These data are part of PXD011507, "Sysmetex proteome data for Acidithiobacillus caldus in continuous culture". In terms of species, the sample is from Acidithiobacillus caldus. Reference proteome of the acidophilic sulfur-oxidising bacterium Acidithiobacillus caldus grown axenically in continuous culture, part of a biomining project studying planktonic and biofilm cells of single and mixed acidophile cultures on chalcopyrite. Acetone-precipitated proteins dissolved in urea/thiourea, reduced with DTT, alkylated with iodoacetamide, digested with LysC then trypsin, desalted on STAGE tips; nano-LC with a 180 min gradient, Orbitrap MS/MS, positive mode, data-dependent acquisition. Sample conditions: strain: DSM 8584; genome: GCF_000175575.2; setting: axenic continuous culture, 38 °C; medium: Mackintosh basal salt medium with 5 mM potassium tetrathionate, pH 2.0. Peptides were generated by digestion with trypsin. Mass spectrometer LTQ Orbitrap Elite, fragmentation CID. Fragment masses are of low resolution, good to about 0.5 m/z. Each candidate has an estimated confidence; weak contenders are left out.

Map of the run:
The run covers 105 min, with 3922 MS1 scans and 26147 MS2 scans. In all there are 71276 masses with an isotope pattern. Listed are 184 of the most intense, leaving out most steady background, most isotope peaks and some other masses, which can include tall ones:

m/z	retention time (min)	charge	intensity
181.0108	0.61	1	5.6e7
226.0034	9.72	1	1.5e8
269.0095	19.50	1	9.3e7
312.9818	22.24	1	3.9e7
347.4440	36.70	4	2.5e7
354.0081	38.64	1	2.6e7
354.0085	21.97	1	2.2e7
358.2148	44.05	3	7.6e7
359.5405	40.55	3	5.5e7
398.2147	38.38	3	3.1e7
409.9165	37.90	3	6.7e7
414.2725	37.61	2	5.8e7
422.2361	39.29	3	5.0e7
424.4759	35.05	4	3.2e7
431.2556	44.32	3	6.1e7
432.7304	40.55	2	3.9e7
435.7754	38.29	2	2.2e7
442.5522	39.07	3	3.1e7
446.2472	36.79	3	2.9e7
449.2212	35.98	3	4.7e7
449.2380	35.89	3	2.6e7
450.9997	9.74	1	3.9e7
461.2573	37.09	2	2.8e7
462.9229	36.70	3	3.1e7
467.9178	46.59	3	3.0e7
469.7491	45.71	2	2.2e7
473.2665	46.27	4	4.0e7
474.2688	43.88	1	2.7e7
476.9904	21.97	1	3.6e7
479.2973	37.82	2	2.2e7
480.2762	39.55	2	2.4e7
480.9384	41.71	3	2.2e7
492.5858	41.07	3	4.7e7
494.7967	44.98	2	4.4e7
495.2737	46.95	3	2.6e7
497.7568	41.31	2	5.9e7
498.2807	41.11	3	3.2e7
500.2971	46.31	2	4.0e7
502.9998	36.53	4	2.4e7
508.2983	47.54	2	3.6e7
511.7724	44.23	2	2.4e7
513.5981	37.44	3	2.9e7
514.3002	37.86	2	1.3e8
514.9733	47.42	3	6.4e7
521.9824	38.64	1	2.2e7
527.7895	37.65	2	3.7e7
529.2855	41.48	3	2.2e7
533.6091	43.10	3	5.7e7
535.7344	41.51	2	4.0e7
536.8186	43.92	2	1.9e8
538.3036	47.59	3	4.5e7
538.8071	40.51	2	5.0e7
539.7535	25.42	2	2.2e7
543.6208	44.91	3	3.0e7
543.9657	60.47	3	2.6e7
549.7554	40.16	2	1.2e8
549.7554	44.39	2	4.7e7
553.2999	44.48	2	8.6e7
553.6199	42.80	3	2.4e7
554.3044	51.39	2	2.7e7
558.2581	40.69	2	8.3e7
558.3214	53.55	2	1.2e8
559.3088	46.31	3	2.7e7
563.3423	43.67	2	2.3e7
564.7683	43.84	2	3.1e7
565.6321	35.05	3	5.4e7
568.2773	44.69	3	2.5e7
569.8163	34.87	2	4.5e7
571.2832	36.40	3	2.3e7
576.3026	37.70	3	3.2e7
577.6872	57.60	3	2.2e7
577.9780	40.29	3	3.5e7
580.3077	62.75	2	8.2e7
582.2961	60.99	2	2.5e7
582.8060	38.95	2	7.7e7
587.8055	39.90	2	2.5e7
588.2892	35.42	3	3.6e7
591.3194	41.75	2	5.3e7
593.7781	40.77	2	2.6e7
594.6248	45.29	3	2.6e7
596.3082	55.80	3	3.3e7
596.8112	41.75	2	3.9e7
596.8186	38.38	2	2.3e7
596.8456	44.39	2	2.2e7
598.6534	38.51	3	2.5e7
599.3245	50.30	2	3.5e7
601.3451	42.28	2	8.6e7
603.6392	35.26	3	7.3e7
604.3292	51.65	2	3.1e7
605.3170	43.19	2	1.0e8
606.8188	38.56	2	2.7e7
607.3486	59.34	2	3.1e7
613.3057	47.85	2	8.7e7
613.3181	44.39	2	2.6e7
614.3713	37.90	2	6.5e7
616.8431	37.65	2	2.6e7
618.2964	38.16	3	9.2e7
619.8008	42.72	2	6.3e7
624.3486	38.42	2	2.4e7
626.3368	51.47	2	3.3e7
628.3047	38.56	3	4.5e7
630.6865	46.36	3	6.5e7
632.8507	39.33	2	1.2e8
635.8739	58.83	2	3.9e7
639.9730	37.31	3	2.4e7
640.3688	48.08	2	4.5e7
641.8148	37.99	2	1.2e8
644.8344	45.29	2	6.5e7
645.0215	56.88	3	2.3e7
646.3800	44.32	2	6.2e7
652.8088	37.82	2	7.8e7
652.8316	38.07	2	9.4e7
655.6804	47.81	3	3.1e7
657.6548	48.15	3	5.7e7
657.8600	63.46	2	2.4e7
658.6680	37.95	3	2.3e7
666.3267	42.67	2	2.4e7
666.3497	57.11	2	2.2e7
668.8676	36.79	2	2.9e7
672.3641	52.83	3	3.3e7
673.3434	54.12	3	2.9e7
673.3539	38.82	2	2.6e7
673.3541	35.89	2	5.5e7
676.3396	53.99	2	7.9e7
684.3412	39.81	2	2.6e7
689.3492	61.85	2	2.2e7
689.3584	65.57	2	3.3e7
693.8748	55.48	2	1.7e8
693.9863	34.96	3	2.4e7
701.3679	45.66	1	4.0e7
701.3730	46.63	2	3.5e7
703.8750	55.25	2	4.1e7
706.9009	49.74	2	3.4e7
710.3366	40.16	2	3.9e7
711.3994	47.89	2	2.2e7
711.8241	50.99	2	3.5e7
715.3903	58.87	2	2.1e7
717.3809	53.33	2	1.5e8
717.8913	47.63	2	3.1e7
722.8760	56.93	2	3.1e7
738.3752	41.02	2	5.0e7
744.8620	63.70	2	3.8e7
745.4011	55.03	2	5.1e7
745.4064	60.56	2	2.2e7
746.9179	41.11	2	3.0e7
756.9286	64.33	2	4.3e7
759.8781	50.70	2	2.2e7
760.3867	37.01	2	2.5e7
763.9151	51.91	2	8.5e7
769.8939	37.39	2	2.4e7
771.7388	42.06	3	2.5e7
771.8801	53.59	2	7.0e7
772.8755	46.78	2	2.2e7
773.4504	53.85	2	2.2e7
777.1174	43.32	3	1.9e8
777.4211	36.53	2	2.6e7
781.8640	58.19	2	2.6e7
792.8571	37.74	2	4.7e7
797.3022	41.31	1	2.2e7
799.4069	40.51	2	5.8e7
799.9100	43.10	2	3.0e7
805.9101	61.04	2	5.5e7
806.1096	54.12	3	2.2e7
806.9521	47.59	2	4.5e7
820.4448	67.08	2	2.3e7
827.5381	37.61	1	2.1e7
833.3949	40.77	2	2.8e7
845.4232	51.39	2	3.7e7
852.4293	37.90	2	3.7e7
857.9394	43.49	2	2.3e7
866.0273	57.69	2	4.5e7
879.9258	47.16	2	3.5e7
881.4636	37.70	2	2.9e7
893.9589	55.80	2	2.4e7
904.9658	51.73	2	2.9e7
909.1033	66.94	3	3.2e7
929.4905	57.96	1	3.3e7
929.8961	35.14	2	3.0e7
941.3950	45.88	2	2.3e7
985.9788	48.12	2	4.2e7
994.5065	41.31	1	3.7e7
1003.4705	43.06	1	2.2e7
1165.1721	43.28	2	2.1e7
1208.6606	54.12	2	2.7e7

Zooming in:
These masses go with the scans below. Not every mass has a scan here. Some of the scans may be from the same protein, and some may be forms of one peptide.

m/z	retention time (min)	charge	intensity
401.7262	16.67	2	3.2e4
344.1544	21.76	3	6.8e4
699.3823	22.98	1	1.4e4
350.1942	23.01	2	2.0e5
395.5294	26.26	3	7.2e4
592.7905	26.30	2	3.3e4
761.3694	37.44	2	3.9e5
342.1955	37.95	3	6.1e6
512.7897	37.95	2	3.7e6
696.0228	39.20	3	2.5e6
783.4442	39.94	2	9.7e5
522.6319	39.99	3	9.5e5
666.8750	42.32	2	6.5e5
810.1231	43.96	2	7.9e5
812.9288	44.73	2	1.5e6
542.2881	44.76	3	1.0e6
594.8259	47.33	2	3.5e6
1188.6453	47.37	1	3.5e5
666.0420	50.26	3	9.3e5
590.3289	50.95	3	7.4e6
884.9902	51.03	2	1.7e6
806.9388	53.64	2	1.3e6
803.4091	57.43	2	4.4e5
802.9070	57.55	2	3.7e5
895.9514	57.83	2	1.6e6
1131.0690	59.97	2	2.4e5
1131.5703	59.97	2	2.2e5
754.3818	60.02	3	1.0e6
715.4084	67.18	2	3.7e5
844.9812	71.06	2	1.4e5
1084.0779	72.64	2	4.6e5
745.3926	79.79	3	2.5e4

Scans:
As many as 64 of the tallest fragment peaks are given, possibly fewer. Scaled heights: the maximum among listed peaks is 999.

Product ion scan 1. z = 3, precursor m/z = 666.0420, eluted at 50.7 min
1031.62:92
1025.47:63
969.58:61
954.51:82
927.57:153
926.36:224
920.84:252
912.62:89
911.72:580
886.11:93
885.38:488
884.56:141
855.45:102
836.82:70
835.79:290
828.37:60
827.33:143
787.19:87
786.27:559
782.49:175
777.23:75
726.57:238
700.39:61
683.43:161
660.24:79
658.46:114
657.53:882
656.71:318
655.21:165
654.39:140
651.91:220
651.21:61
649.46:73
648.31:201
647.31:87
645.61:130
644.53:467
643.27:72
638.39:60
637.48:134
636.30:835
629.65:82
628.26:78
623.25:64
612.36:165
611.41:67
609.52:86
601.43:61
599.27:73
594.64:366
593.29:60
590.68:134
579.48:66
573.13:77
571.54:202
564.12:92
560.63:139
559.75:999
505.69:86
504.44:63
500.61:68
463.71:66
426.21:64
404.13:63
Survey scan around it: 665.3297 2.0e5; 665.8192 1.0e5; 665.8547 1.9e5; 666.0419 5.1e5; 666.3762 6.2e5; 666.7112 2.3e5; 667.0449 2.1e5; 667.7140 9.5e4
Fragment matches: 700.39: y6; 571.54: y11(2+); 636.30: y12(2+); 786.27: y15(2+); 835.79: y16(2+); 885.38: y17(2+); 726.57: b7; 855.45: b8; 926.36: b9; 463.71: b9(2+); 1025.47: b10; 564.12: b11(2+); 599.27: b12(2+); 911.72: b18(2+); 612.36: y5-17; 683.43: y6-17; 782.49: y7-17; 593.29: b6-18; 660.24: precursor-18(3+)
Candidate peptides: {"ARVVGQDEAVTAVANAIRR": "99%"}
From: Chaperone protein ClpB (clpB, A0A1E7YLA4)

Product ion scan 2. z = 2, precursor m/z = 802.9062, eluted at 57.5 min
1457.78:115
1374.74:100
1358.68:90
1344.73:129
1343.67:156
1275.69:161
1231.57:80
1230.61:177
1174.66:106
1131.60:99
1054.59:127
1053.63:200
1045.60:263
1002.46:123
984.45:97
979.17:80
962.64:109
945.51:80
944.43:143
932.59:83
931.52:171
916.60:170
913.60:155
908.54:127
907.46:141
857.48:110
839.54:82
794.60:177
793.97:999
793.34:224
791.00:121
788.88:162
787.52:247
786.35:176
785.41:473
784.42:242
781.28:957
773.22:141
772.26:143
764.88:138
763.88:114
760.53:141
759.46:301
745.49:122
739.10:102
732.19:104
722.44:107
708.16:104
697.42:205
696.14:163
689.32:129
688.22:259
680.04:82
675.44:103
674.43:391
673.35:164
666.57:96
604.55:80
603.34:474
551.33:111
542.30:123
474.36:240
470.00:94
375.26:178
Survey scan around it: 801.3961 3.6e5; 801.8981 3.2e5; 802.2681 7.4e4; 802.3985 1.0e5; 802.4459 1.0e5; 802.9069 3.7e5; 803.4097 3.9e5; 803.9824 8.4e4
Fragment matches: 375.26: y3; 474.36: y4; 603.34: y5; 674.43: y6; 787.52: y7; 916.60: y8; 1045.60: y9; 1174.66: y10; 1275.69: y11; 1374.74: y12; 689.32: b6; 931.52: b8; 1002.46: b9; 1131.60: b10; 1230.61: b11; 1343.67: b12; 542.30: b5-18; 984.45: b9-18; 793.97: precursor-18(2+); 675.44: y6 isotope; 932.59: b8 isotope; 1231.57: b11 isotope; 1344.73: b12 isotope
Candidate peptides: {"TEVTEEEIAEVISR": "99%"}
From: Chaperone protein ClpB (clpB, A0A1E7YLA4)

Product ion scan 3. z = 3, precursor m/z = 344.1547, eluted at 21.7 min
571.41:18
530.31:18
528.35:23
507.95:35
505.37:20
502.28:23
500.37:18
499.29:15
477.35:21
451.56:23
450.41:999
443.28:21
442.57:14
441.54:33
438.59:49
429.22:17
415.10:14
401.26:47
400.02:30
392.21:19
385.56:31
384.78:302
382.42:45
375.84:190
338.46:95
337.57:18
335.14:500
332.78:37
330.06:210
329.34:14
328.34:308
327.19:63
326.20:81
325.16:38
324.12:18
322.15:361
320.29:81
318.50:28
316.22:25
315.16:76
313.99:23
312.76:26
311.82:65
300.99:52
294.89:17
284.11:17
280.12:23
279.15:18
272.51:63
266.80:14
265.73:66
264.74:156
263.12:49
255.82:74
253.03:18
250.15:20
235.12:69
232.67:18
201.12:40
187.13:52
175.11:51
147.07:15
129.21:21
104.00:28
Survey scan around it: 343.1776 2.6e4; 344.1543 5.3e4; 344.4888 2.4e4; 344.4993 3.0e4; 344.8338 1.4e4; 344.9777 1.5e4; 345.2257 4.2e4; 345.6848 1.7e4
Fragment matches: 175.11: y1; 401.26: y3; 320.29: y5(2+); 384.78: y6(2+); 450.41: y7(2+); 263.12: b2; 375.84: y6-18(2+); 235.12: a2; 338.46: precursor-18(3+)
Candidate peptides: {"MMETHPER": "95%"}
From: Large ribosomal subunit protein uL13 (rplM, A0A1E7YR85)

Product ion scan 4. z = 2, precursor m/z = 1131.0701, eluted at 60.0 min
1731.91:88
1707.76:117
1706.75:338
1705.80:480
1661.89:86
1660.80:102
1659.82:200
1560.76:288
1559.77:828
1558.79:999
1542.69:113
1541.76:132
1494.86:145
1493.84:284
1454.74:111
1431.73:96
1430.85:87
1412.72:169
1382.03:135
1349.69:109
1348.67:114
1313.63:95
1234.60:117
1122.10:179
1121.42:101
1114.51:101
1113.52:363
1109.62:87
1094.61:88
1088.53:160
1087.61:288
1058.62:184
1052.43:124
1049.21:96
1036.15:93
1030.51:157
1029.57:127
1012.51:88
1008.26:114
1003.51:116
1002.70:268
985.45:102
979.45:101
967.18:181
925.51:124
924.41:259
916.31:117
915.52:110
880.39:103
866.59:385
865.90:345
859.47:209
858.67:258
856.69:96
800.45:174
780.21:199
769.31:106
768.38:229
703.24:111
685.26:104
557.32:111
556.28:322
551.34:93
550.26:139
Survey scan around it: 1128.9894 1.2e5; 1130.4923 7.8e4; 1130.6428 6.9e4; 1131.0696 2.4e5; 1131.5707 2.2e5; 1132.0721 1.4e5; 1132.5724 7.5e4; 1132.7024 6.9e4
Fragment matches: 556.28: y4; 768.38: y6; 924.41: y7; 1087.61: y8; 1234.60: y9; 1348.67: y10; 1558.79: y12; 1659.82: y13; 865.90: y14(2+); 967.18: y16(2+); 1002.70: y17(2+); 703.24: b8; 800.45: b9; 1493.84: b14; 1705.80: b16; 1541.76: y12-17; 685.26: b8-18; 1122.10: precursor-18(2+); 557.32: y4 isotope; 769.31: y6 isotope; 925.51: y7 isotope; 1088.53: y8 isotope; 1349.69: y10 isotope; 1494.86: b14 isotope; 1542.69: y12-17 isotope; 1559.77: y12 isotope; 1660.80: y13 isotope; 1706.75: b16 isotope
Candidate peptides: {"SAVASDATPLNFYRPDYFVK": "99%"}
From: Radical SAM protein (BAE27_03010, A0A1E7YQ14)

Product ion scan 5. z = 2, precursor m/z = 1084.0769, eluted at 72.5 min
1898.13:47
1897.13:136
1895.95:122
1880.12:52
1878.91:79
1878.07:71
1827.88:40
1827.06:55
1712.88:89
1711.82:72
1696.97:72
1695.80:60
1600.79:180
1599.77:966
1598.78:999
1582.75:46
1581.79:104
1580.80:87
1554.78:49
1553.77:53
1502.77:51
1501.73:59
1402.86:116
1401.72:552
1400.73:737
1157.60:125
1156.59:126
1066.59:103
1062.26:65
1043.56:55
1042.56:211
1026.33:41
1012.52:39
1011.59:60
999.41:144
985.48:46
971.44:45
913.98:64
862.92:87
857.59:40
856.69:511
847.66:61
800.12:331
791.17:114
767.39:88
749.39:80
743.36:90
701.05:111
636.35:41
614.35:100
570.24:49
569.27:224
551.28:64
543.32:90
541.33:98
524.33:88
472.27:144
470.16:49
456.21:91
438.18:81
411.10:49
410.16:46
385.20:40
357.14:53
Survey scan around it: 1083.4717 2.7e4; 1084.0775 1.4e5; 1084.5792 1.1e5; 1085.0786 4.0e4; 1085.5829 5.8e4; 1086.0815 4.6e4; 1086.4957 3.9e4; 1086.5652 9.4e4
Fragment matches: 385.20: y3; 472.27: y4; 543.32: y5; 614.35: y6; 743.36: y7; 985.48: y9; 1042.56: y10; 1156.59: y11; 1400.73: y13; 701.05: y13(2+); 1501.73: y14; 1598.78: y15; 800.12: y15(2+); 1711.82: y16; 856.69: y16(2+); 1827.06: y17; 913.98: y17(2+); 999.41: y19(2+); 456.21: b5; 569.27: b6; 767.39: b8; 1011.59: b10; 1553.77: b15; 1695.80: b17; 1895.95: b19; 1580.80: y15-18; 1581.79: y15-17; 791.17: y15-18(2+); 438.18: b5-18; 551.28: b6-18; 749.39: b8-18; 1878.07: b19-18; 541.33: a6; 570.24: b6 isotope; 1012.52: b10 isotope; 1043.56: y10 isotope; 1401.72: y13 isotope; 1502.77: y14 isotope; 1554.78: b15 isotope; 1582.75: y15-17 isotope; 1599.77: y15 isotope; 1696.97: b17 isotope; 1712.88: y16 isotope; 1827.88: y17 isotope; 1897.13: b19 isotope
Candidate peptides: {"VAGLDIPTPFNGELEAASIPR": "50%", "VAGLDLPTPFNGELEAASIPR": "50%"}
These differ only by I and L, which have the same mass.
From: Pyruvate dehydrogenase (BAE27_02750, A0A1E7YQB1)

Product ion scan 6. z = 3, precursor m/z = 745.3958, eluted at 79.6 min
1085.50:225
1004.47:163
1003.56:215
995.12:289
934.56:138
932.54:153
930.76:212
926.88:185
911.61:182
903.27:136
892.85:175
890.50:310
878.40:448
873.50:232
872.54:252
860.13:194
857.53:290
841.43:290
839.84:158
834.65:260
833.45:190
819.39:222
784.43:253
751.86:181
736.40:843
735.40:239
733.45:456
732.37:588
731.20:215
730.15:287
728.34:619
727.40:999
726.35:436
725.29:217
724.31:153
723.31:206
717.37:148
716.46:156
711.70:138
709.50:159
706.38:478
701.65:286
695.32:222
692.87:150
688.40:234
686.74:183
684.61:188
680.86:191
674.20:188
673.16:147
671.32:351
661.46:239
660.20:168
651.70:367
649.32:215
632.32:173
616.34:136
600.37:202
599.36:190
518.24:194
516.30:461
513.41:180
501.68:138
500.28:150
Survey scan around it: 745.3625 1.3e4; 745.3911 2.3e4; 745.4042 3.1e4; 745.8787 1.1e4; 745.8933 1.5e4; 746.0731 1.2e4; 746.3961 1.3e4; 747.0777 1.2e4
Fragment matches: no assignments
Candidate peptides: not identified

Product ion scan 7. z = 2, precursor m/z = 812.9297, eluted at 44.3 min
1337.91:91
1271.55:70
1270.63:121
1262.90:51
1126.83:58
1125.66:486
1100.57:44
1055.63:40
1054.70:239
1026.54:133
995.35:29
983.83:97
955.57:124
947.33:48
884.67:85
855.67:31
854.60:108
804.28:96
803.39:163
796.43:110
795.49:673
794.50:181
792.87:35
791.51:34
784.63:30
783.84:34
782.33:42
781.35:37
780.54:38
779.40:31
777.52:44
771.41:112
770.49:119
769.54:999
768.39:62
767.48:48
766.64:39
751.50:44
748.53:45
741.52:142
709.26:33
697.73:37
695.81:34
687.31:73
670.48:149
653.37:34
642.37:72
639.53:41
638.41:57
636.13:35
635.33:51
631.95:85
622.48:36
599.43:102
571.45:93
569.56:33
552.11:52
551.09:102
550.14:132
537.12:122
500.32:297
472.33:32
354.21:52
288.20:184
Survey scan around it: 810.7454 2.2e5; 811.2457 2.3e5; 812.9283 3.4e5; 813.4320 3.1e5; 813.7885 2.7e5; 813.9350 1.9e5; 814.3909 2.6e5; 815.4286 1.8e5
Fragment matches: 288.20: y2; 599.43: y5; 670.48: y6; 741.52: y7; 854.60: y8; 983.83: y9; 1054.70: y10; 1262.90: y12; 631.95: y12(2+); 571.45: b5; 642.37: b6; 955.57: b9; 1026.54: b10; 653.37: y6-17; 472.33: a4; 500.32: b4 or y4; 1125.66: y11 or b11; 855.67: y8 isotope; 1055.63: y10 isotope
Candidate peptides: {"YAQHAAELAAVPDLR": "99%"}
From: Dihydrolipoyl dehydrogenase (BAE30_05750, A0A1E7YXA3)

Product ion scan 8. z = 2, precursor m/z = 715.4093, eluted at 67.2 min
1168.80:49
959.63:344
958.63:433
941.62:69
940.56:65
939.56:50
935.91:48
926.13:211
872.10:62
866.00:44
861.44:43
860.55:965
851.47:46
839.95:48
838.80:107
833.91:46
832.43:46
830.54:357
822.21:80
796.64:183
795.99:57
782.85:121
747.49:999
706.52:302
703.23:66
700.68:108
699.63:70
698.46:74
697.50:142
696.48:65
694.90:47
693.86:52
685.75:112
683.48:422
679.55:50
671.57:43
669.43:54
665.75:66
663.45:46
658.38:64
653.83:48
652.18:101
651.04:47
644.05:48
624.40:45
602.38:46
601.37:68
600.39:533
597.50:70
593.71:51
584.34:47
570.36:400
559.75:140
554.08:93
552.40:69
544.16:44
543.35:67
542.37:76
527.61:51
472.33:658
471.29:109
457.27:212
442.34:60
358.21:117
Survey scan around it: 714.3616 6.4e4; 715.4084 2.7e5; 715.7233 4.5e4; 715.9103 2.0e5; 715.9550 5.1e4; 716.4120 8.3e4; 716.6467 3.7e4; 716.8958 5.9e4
Fragment matches: 472.33: y4; 600.39: y5; 747.49: y6; 860.55: y7; 959.63: y8; 358.21: b3; 471.29: b4; 570.36: b5; 683.48: b6; 830.54: b7; 958.63: b8; 1168.80: b10; 552.40: b5-18; 940.56: b8-18; 542.37: a5; 706.52: precursor-18(2+); 861.44: y7 isotope
Candidate peptides: {"IDELVIFQPLSR": "99%"}
From: Chaperone protein ClpB (clpB, A0A1E7YLA4)

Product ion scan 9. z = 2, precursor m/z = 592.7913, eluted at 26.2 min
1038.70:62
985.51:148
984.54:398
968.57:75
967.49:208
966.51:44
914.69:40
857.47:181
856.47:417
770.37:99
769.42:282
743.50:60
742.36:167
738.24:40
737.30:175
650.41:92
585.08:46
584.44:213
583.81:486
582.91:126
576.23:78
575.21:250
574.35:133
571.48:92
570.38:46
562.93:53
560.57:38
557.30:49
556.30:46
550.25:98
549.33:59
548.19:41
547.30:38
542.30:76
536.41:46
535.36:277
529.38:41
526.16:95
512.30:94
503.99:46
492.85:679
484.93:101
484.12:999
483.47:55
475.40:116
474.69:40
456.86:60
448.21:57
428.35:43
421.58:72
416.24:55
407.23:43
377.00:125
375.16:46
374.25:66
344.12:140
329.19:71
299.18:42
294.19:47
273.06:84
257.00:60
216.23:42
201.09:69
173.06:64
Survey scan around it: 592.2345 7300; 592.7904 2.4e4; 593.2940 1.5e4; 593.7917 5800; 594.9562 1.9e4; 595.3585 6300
Fragment matches: 448.21: y3; 535.36: y4; 769.42: y6; 856.47: y7; 984.54: y8; 492.85: y8(2+); 542.30: y9(2+); 201.09: b2; 329.19: b3; 416.24: b4; 650.41: b6; 737.30: b7; 966.51: y8-18; 967.49: y8-17; 583.81: precursor-18(2+); 536.41: y4 isotope; 738.24: b7 isotope; 770.37: y6 isotope; 857.47: y7 isotope; 968.57: y8-17 isotope; 985.51: y8 isotope
Candidate peptides: {"TVQSPHSWDK": "99%"}
From: Radical SAM protein (BAE27_03010, A0A1E7YQ14)

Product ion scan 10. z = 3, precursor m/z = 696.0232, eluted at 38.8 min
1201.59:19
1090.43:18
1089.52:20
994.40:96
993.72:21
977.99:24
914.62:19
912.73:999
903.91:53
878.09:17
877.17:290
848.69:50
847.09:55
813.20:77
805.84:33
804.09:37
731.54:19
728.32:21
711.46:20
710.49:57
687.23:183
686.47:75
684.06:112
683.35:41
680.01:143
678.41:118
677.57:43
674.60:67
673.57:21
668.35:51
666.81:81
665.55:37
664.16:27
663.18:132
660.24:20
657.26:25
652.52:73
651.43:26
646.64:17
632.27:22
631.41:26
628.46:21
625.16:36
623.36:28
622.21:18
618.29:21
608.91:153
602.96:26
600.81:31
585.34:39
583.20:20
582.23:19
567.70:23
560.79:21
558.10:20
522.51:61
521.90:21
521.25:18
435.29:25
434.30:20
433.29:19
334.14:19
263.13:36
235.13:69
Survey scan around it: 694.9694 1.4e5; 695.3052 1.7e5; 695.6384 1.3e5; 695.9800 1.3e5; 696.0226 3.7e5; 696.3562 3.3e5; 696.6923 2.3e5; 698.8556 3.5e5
Fragment matches: 710.49: y6; 631.41: y11(2+); 813.20: y14(2+); 848.69: y15(2+); 877.17: y16(2+); 912.73: y17(2+); 608.91: y17(3+); 994.40: y18(2+); 663.18: y18(3+); 263.13: b2; 334.14: b3; 728.32: b7; 560.79: b11(2+); 977.99: b18(2+); 235.13: a2; 680.01: y12(2+) or b13-18(2+); 711.46: y6 isotope
Candidate peptides: {"VYAGAEHPHSAQQPRPLDI": "99%"}
From: Large ribosomal subunit protein uL13 (rplM, A0A1E7YR85)

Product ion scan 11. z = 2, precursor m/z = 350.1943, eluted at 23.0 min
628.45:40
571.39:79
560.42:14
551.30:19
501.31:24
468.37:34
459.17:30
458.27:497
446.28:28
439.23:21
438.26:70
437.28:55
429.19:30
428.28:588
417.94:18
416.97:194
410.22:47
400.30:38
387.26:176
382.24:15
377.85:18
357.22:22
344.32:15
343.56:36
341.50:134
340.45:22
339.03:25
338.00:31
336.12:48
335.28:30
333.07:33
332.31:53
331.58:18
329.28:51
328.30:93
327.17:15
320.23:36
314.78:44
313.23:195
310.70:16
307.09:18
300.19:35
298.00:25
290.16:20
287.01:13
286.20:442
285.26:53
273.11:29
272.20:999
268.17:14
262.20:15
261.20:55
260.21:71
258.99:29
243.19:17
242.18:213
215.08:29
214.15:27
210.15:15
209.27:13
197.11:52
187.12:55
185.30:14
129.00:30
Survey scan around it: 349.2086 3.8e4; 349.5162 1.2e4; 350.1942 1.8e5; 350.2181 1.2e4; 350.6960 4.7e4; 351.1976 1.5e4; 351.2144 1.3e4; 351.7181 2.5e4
Fragment matches: 272.20: y2; 387.26: y3; 458.27: y4; 571.39: y5; 286.20: y5(2+); 628.45: y6; 242.18: b3; 313.23: b4; 428.28: b5; 410.22: b5-18; 214.15: a3; 285.26: a4; 400.30: a5; 341.50: precursor-18(2+); 429.19: b5 isotope; 459.17: y4 isotope
Candidate peptides: {"AGLADPR": "99%"}
From: Chaperone protein ClpB (clpB, A0A1E7YLA4)

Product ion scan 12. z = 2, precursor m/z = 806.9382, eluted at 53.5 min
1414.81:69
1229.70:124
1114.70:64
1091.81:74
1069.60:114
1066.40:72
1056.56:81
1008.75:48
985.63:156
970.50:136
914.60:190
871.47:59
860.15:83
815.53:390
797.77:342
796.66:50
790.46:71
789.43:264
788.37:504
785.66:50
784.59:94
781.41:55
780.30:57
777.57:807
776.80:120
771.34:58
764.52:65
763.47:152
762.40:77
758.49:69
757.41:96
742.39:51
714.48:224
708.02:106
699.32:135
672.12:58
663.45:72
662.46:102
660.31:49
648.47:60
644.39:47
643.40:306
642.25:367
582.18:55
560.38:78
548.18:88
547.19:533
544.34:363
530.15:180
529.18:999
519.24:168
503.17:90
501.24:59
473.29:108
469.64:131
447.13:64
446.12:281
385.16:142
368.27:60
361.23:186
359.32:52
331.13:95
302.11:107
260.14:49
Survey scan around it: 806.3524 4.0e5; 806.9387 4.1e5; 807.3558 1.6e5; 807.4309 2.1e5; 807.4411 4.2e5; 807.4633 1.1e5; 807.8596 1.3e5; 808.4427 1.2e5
Fragment matches: 359.32: y3; 473.29: y4; 544.34: y5; 714.48: y7; 815.53: y8; 914.60: y9; 985.63: y10; 1114.70: y11; 1229.70: y12; 1414.81: y14; 708.02: y14(2+); 757.41: y15(2+); 699.32: b7; 970.50: b10; 1069.60: b11; 780.30: b8-18; 871.47: a9; 797.77: precursor-18(2+)
Candidate peptides: {"VVGQDEAVTAVANAIR": "99%"}
From: Chaperone protein ClpB (clpB, A0A1E7YLA4)

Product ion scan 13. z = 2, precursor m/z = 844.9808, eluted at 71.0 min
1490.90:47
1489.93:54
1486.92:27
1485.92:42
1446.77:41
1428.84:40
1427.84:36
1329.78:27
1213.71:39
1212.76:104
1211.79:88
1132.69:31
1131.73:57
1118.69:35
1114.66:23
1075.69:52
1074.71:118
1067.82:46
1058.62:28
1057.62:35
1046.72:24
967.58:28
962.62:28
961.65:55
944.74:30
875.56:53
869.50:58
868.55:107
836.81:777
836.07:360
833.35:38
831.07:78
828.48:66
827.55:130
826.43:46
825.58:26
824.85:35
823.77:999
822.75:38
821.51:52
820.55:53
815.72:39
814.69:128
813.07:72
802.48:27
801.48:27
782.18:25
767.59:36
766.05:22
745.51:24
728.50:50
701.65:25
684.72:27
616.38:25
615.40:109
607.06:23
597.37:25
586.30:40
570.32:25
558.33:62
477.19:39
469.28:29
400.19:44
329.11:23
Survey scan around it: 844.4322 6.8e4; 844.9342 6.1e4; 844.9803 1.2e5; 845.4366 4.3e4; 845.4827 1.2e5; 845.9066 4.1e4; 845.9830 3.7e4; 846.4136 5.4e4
Fragment matches: 558.33: y6; 615.40: y7; 728.50: y8; 875.56: y9; 1489.93: y15; 745.51: y15(2+); 814.69: b7; 961.65: b8; 1074.71: b9; 1131.73: b10; 1329.78: b12; 1485.92: b14; 597.37: y7-18; 1118.69: y11-17; 1057.62: b9-17; 1114.66: b10-17; 1211.79: b11-17; 1046.72: a9; 836.07: precursor-18(2+); 616.38: y7 isotope; 815.72: b7 isotope; 962.62: b8 isotope; 1058.62: b9-17 isotope; 1075.69: b9 isotope; 1132.69: b10 isotope; 1486.92: b14 isotope; 1490.90: y15 isotope
Candidate peptides: {"[+43.0058]-RPIGSFLFLGPTGVGK": "80%"}
From: Chaperone protein ClpB (clpB, A0A1E7YLA4), if the peptide is right

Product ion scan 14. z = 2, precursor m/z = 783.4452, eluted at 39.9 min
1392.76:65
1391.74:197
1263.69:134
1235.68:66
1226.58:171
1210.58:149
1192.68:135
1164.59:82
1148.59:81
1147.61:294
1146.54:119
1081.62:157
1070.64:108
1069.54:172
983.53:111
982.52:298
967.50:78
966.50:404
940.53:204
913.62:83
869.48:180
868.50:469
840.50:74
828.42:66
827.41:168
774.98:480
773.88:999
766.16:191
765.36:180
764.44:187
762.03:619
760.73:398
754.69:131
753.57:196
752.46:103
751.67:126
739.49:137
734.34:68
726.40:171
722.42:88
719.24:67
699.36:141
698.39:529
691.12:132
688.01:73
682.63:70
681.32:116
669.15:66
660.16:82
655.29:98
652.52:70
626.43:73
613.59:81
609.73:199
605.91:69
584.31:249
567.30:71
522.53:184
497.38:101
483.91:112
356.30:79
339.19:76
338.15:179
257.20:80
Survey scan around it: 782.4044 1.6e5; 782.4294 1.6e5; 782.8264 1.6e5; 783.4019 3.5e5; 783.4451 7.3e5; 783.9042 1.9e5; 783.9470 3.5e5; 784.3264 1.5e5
Fragment matches: 584.31: y5; 698.39: y6; 827.41: y7; 940.53: y8; 1069.54: y9; 613.59: y10(2+); 497.38: b4; 626.43: b5; 739.49: b6; 868.50: b7; 982.52: b8; 1192.68: b10; 1263.69: b11; 1391.74: b12; 356.30: y3-18; 567.30: y5-17; 681.32: y6-17; 722.42: b6-17; 840.50: a7; 1235.68: a11; 699.36: y6 isotope; 828.42: y7 isotope; 869.48: b7 isotope; 983.53: b8 isotope; 1070.64: y9 isotope; 1392.76: b12 isotope
Candidate peptides: {"VIQREIENPLAQR": "99%"}
From: Chaperone protein ClpB (clpB, A0A1E7YLA4)

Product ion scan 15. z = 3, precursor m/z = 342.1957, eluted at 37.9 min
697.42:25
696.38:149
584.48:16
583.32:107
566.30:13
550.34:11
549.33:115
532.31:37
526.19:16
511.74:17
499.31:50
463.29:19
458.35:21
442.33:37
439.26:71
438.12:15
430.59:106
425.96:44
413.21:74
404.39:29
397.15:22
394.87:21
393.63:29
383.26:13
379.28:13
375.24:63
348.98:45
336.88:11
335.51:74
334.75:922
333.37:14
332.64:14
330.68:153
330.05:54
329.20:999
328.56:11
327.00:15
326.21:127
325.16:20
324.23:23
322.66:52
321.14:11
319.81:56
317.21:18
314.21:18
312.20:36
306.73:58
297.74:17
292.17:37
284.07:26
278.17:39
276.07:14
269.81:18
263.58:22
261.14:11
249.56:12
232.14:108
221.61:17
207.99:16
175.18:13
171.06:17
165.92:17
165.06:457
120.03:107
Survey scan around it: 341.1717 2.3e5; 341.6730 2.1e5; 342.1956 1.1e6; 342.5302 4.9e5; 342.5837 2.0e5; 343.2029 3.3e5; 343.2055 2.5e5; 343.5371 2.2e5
Fragment matches: 232.14: y2; 329.20: y3; 165.06: y3(2+); 442.33: y4; 499.31: y5; 306.73: y6(2+); 375.24: y7(2+); 439.26: y8(2+); 413.21: b3; 263.58: b4(2+); 583.32: b5; 292.17: b5(2+); 696.38: b6; 397.15: b7(2+); 425.96: b8(2+); 312.20: y3-17; 120.03: Imm-F; 584.48: b5 isotope; 697.42: b6 isotope
Candidate peptides: {"FQHLGLPGR": "99%"}
From: Dihydrolipoyl dehydrogenase (BAE30_05750, A0A1E7YXA3)

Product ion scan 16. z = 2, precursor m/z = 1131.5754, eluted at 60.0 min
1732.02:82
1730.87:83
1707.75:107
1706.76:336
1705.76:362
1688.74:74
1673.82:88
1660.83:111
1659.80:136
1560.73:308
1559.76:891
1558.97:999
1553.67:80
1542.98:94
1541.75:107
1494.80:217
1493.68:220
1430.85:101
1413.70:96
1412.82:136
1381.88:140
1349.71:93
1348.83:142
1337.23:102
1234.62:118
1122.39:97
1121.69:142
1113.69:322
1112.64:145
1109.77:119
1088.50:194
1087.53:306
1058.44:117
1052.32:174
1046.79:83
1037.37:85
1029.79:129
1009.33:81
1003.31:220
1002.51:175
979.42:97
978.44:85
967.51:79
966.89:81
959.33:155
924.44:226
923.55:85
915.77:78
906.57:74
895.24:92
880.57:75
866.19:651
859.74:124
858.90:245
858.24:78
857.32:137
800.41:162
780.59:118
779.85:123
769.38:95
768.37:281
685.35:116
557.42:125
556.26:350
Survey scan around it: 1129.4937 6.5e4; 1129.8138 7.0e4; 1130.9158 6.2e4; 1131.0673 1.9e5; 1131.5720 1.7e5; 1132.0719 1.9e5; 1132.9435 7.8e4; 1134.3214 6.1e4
Fragment matches: 556.26: y4; 768.37: y6; 924.44: y7; 1087.53: y8; 1234.62: y9; 1558.97: y12; 779.85: y12(2+); 1659.80: y13; 1730.87: y14; 866.19: y14(2+); 923.55: y15(2+); 966.89: y16(2+); 1002.51: y17(2+); 800.41: b9; 1493.68: b14; 1705.76: b16; 906.57: y7-18; 1541.75: y12-17; 685.35: b8-18; 1688.74: b16-17; 557.42: y4 isotope; 769.38: y6 isotope; 1088.50: y8 isotope; 1494.80: b14 isotope; 1660.83: y13 isotope; 1706.76: b16 isotope; 1732.02: y14 isotope
Candidate peptides: {"SAVASDATPLNFYRPDYFVK selected as M+1": "99%"}
From: Radical SAM protein (BAE27_03010, A0A1E7YQ14)

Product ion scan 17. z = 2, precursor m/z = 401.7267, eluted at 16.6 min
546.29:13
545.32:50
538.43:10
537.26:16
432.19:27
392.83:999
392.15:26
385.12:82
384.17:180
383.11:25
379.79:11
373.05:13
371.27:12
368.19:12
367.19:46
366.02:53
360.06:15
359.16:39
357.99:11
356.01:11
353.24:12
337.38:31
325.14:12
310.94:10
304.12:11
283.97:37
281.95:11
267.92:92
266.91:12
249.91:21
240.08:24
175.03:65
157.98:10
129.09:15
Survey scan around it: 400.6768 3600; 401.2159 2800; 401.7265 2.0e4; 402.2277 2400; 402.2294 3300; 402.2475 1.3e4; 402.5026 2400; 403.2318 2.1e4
Fragment matches: no assignments
Candidate peptides: no reliable match

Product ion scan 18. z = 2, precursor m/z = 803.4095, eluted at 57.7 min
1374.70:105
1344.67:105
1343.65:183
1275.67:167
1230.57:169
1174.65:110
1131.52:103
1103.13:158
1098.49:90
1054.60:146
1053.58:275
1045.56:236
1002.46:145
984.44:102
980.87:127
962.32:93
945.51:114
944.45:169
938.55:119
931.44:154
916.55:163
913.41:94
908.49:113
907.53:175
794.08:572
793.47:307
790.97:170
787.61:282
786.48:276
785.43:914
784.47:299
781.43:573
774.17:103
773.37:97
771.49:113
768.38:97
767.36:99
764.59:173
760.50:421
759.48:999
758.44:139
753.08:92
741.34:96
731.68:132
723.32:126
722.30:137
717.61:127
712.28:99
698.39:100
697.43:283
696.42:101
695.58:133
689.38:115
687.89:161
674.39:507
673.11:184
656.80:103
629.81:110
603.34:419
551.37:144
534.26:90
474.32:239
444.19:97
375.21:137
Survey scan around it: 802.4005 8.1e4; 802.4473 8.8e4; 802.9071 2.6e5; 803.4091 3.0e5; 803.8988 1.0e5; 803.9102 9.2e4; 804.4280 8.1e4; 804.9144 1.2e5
Fragment matches: 375.21: y3; 474.32: y4; 603.34: y5; 674.39: y6; 787.61: y7; 916.55: y8; 1045.56: y9; 1174.65: y10; 1275.67: y11; 1374.70: y12; 687.89: y12(2+); 689.38: b6; 931.44: b8; 1002.46: b9; 1131.52: b10; 1230.57: b11; 1343.65: b12; 913.41: b8-18; 984.44: b9-18; 794.08: precursor-18(2+); 1344.67: b12 isotope
Candidate peptides: {"TEVTEEEIAEVISR selected as M+1": "99%"}
From: Chaperone protein ClpB (clpB, A0A1E7YLA4)

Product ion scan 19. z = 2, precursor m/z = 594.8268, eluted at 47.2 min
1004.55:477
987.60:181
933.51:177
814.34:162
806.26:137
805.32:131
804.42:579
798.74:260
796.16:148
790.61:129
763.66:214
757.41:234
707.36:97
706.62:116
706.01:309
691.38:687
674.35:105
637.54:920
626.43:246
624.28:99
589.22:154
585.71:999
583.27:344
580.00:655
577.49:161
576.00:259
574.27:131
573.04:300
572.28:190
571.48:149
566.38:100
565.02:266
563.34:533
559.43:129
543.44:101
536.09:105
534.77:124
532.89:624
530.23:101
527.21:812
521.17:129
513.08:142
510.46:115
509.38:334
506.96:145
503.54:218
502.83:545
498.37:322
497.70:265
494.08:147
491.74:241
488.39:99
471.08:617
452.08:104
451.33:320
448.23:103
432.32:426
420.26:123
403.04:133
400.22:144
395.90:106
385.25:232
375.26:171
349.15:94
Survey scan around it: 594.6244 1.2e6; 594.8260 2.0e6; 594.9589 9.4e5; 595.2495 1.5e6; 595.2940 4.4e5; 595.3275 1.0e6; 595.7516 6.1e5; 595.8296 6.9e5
Fragment matches: 375.26: y3; 432.32: y4; 563.34: y5; 691.38: y6; 804.42: y7; 933.51: y8; 1004.55: y9; 502.83: y9(2+); 559.43: y10(2+); 385.25: b4; 498.37: b5; 626.43: b6; 757.41: b7; 674.35: y6-17; 585.71: precursor-18(2+); 805.32: y7 isotope
Candidate peptides: {"AIAEIQMGSLR": "99%"}
From: Chaperone protein ClpB (clpB, A0A1E7YLA4)

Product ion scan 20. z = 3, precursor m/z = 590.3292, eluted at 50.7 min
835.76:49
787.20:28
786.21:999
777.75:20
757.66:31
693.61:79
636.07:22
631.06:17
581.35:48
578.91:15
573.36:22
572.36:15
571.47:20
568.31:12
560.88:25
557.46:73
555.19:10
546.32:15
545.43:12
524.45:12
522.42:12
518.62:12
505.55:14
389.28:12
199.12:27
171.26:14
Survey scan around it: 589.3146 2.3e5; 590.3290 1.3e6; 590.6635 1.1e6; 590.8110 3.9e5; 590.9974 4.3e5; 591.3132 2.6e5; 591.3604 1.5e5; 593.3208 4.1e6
Relative to scan 1, this peptide measures about 227.14 Da lighter. Recurring here: scan 1's y11(2+), y12(2+), y15(2+) and y16(2+).
Fragment matches: 571.47: y11(2+); 636.07: y12(2+); 693.61: y13(2+); 757.66: y14(2+); 786.21: y15(2+); 835.76: y16(2+); 557.46: y16(3+); 199.12: b2
Candidate peptides: {"VVGQDEAVTAVANAIRR": "90%"}
From: Chaperone protein ClpB (clpB, A0A1E7YLA4)

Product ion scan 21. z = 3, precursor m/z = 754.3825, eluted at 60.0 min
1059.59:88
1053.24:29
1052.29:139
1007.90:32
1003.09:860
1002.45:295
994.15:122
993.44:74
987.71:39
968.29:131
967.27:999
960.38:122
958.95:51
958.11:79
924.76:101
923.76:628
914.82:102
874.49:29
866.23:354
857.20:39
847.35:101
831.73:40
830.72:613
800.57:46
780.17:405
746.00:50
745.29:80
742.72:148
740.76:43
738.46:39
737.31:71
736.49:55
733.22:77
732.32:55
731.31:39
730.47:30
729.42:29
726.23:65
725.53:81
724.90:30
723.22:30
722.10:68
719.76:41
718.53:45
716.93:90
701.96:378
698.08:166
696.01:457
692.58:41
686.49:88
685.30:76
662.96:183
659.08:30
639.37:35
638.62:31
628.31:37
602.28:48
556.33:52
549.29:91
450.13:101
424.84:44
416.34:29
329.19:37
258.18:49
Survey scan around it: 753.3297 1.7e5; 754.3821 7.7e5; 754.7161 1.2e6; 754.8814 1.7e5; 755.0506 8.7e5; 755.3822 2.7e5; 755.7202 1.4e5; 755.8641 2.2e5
Same neutral mass as scan 4, in a different charge state and at about the same time. The peaks in common include scan 4's b9, y4, y14(2+), y16(2+) and y17(2+).
Fragment matches: 556.33: y4; 731.31: y11(2+); 780.17: y12(2+); 830.72: y13(2+); 866.23: y14(2+); 923.76: y15(2+); 967.27: y16(2+); 1002.45: y17(2+); 1052.29: y18(2+); 701.96: y18(3+); 725.53: y19(3+); 258.18: b3; 329.19: b4; 416.34: b5; 602.28: b7; 800.57: b9; 685.30: b8-18
Candidate peptides: {"SAVASDATPLNFYRPDYFVK": "99%"}
From: Radical SAM protein (BAE27_03010, A0A1E7YQ14)

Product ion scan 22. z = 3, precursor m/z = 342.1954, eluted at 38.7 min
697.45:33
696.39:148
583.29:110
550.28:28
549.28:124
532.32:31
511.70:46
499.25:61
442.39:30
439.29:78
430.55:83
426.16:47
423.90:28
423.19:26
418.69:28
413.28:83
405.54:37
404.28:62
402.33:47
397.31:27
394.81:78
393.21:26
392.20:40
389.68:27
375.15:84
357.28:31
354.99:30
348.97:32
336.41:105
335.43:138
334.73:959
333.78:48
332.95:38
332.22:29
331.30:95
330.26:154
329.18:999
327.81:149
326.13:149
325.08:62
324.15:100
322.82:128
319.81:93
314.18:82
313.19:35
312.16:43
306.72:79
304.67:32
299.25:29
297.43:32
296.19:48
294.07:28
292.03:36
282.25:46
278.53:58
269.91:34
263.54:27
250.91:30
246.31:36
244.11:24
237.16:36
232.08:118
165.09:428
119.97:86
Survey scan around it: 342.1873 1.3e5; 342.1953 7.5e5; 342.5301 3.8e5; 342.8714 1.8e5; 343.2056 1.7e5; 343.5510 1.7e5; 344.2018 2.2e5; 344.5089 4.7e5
Same precursor as scan 15. The peaks in common include scan 15's b6, y2, y3, y3(2+), y5, y6(2+), y7(2+) and y8(2+).
Fragment matches: 232.08: y2; 329.18: y3; 165.09: y3(2+); 499.25: y5; 306.72: y6(2+); 375.15: y7(2+); 439.29: y8(2+); 413.28: b3; 583.29: b5; 696.39: b6; 312.16: y3-17; 697.45: b6 isotope
Candidate peptides: {"FQHLGLPGR": "99%"}
From: Dihydrolipoyl dehydrogenase (BAE30_05750, A0A1E7YXA3)

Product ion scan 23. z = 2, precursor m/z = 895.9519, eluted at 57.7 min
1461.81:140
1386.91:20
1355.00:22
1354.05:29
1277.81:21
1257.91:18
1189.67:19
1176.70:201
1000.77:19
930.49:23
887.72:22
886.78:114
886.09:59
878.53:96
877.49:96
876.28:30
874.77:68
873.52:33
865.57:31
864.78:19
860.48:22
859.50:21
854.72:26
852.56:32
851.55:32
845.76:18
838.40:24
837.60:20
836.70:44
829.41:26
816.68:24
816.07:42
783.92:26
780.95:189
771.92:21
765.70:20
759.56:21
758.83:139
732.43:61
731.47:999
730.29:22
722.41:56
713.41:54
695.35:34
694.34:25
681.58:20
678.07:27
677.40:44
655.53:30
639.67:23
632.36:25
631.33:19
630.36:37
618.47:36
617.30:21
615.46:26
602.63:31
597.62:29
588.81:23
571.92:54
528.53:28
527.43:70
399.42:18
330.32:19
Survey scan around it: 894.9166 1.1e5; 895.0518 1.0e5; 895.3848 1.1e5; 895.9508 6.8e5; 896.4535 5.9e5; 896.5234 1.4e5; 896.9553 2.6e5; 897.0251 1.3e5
Fragment matches: 602.63: y4; 765.70: y5; 836.70: y6; 1176.70: y9; 1277.81: y10; 639.67: y10(2+); 1461.81: y12; 731.47: y12(2+); 780.95: y13(2+); 330.32: b3; 615.46: b6; 1189.67: b11; 597.62: b6-18; 886.78: precursor-18(2+); 837.60: y6 isotope
Candidate peptides: {"MVVPSTPQDAYWQLR": "99%"}
From: Pyruvate dehydrogenase (BAE27_02750, A0A1E7YQB1)

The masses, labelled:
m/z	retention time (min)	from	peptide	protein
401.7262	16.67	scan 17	unlabelled	-
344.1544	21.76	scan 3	MMETHPER	rplM
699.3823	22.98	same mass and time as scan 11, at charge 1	AGLADPR	clpB
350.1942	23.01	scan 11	AGLADPR	clpB
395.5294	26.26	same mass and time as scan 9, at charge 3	TVQSPHSWDK	Radical SAM protein (A0A1E7YQ14)
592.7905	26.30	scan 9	TVQSPHSWDK	Radical SAM protein (A0A1E7YQ14)
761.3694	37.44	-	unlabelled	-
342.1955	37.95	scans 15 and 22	FQHLGLPGR	Dihydrolipoyl dehydrogenase (A0A1E7YXA3)
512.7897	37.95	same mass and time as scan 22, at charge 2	FQHLGLPGR	Dihydrolipoyl dehydrogenase (A0A1E7YXA3)
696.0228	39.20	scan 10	VYAGAEHPHSAQQPRPLDI	rplM
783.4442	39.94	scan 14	VIQREIENPLAQR	clpB
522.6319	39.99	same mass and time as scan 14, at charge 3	VIQREIENPLAQR	clpB
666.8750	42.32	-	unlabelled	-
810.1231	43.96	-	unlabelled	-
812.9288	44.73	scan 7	YAQHAAELAAVPDLR	Dihydrolipoyl dehydrogenase (A0A1E7YXA3)
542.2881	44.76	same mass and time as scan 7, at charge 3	YAQHAAELAAVPDLR	Dihydrolipoyl dehydrogenase (A0A1E7YXA3)
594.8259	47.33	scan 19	AIAEIQMGSLR	clpB
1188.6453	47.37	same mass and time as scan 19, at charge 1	AIAEIQMGSLR	clpB
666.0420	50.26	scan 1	ARVVGQDEAVTAVANAIRR	clpB
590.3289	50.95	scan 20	VVGQDEAVTAVANAIRR	clpB
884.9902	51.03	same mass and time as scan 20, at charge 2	VVGQDEAVTAVANAIRR	clpB
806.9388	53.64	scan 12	VVGQDEAVTAVANAIR	clpB
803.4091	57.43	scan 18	TEVTEEEIAEVISR selected as M+1	clpB
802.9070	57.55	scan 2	TEVTEEEIAEVISR	clpB
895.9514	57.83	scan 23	MVVPSTPQDAYWQLR	Pyruvate dehydrogenase (A0A1E7YQB1)
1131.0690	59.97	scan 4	SAVASDATPLNFYRPDYFVK	Radical SAM protein (A0A1E7YQ14)
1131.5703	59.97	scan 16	SAVASDATPLNFYRPDYFVK selected as M+1	Radical SAM protein (A0A1E7YQ14)
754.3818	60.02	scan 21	SAVASDATPLNFYRPDYFVK	Radical SAM protein (A0A1E7YQ14)
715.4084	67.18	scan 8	IDELVIFQPLSR	clpB
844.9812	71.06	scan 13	[+43.0058]-RPIGSFLFLGPTGVGK (uncertain)	clpB, if the peptide is right
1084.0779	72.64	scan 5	VAGLDIPTPFNGELEAASIPR (I or L uncertain)	Pyruvate dehydrogenase (A0A1E7YQB1)
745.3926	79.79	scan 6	unlabelled	-

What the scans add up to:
- Scans 1, 2, 8, 11, 12, 14, 18, 19 and 20: 8 peptides of Chaperone protein ClpB (clpB, A0A1E7YLA4). These scans cover residues 533-546, 572-590, 593-599, 761-772, 777-787 and 824-836 of its 865 residues. Scan 13 may belong here too.
- Scans 3 and 10: 2 peptides of Large ribosomal subunit protein uL13 (rplM, A0A1E7YR85). These scans cover residues 92-99 and 124-142 of its 142 residues.
- Scans 4, 9, 16 and 21: 2 peptides of Radical SAM protein (BAE27_03010, A0A1E7YQ14). These scans cover residues 2-21 and 194-203 of its 376 residues.
- Scans 5 and 23: 2 peptides of Pyruvate dehydrogenase (BAE27_02750, A0A1E7YQB1). These scans cover residues 145-159 and 291-311 of its 326 residues.
- Scans 7, 15 and 22: 2 peptides of Dihydrolipoyl dehydrogenase (BAE30_05750, A0A1E7YXA3). These scans cover residues 68-76 and 96-110 of its 462 residues.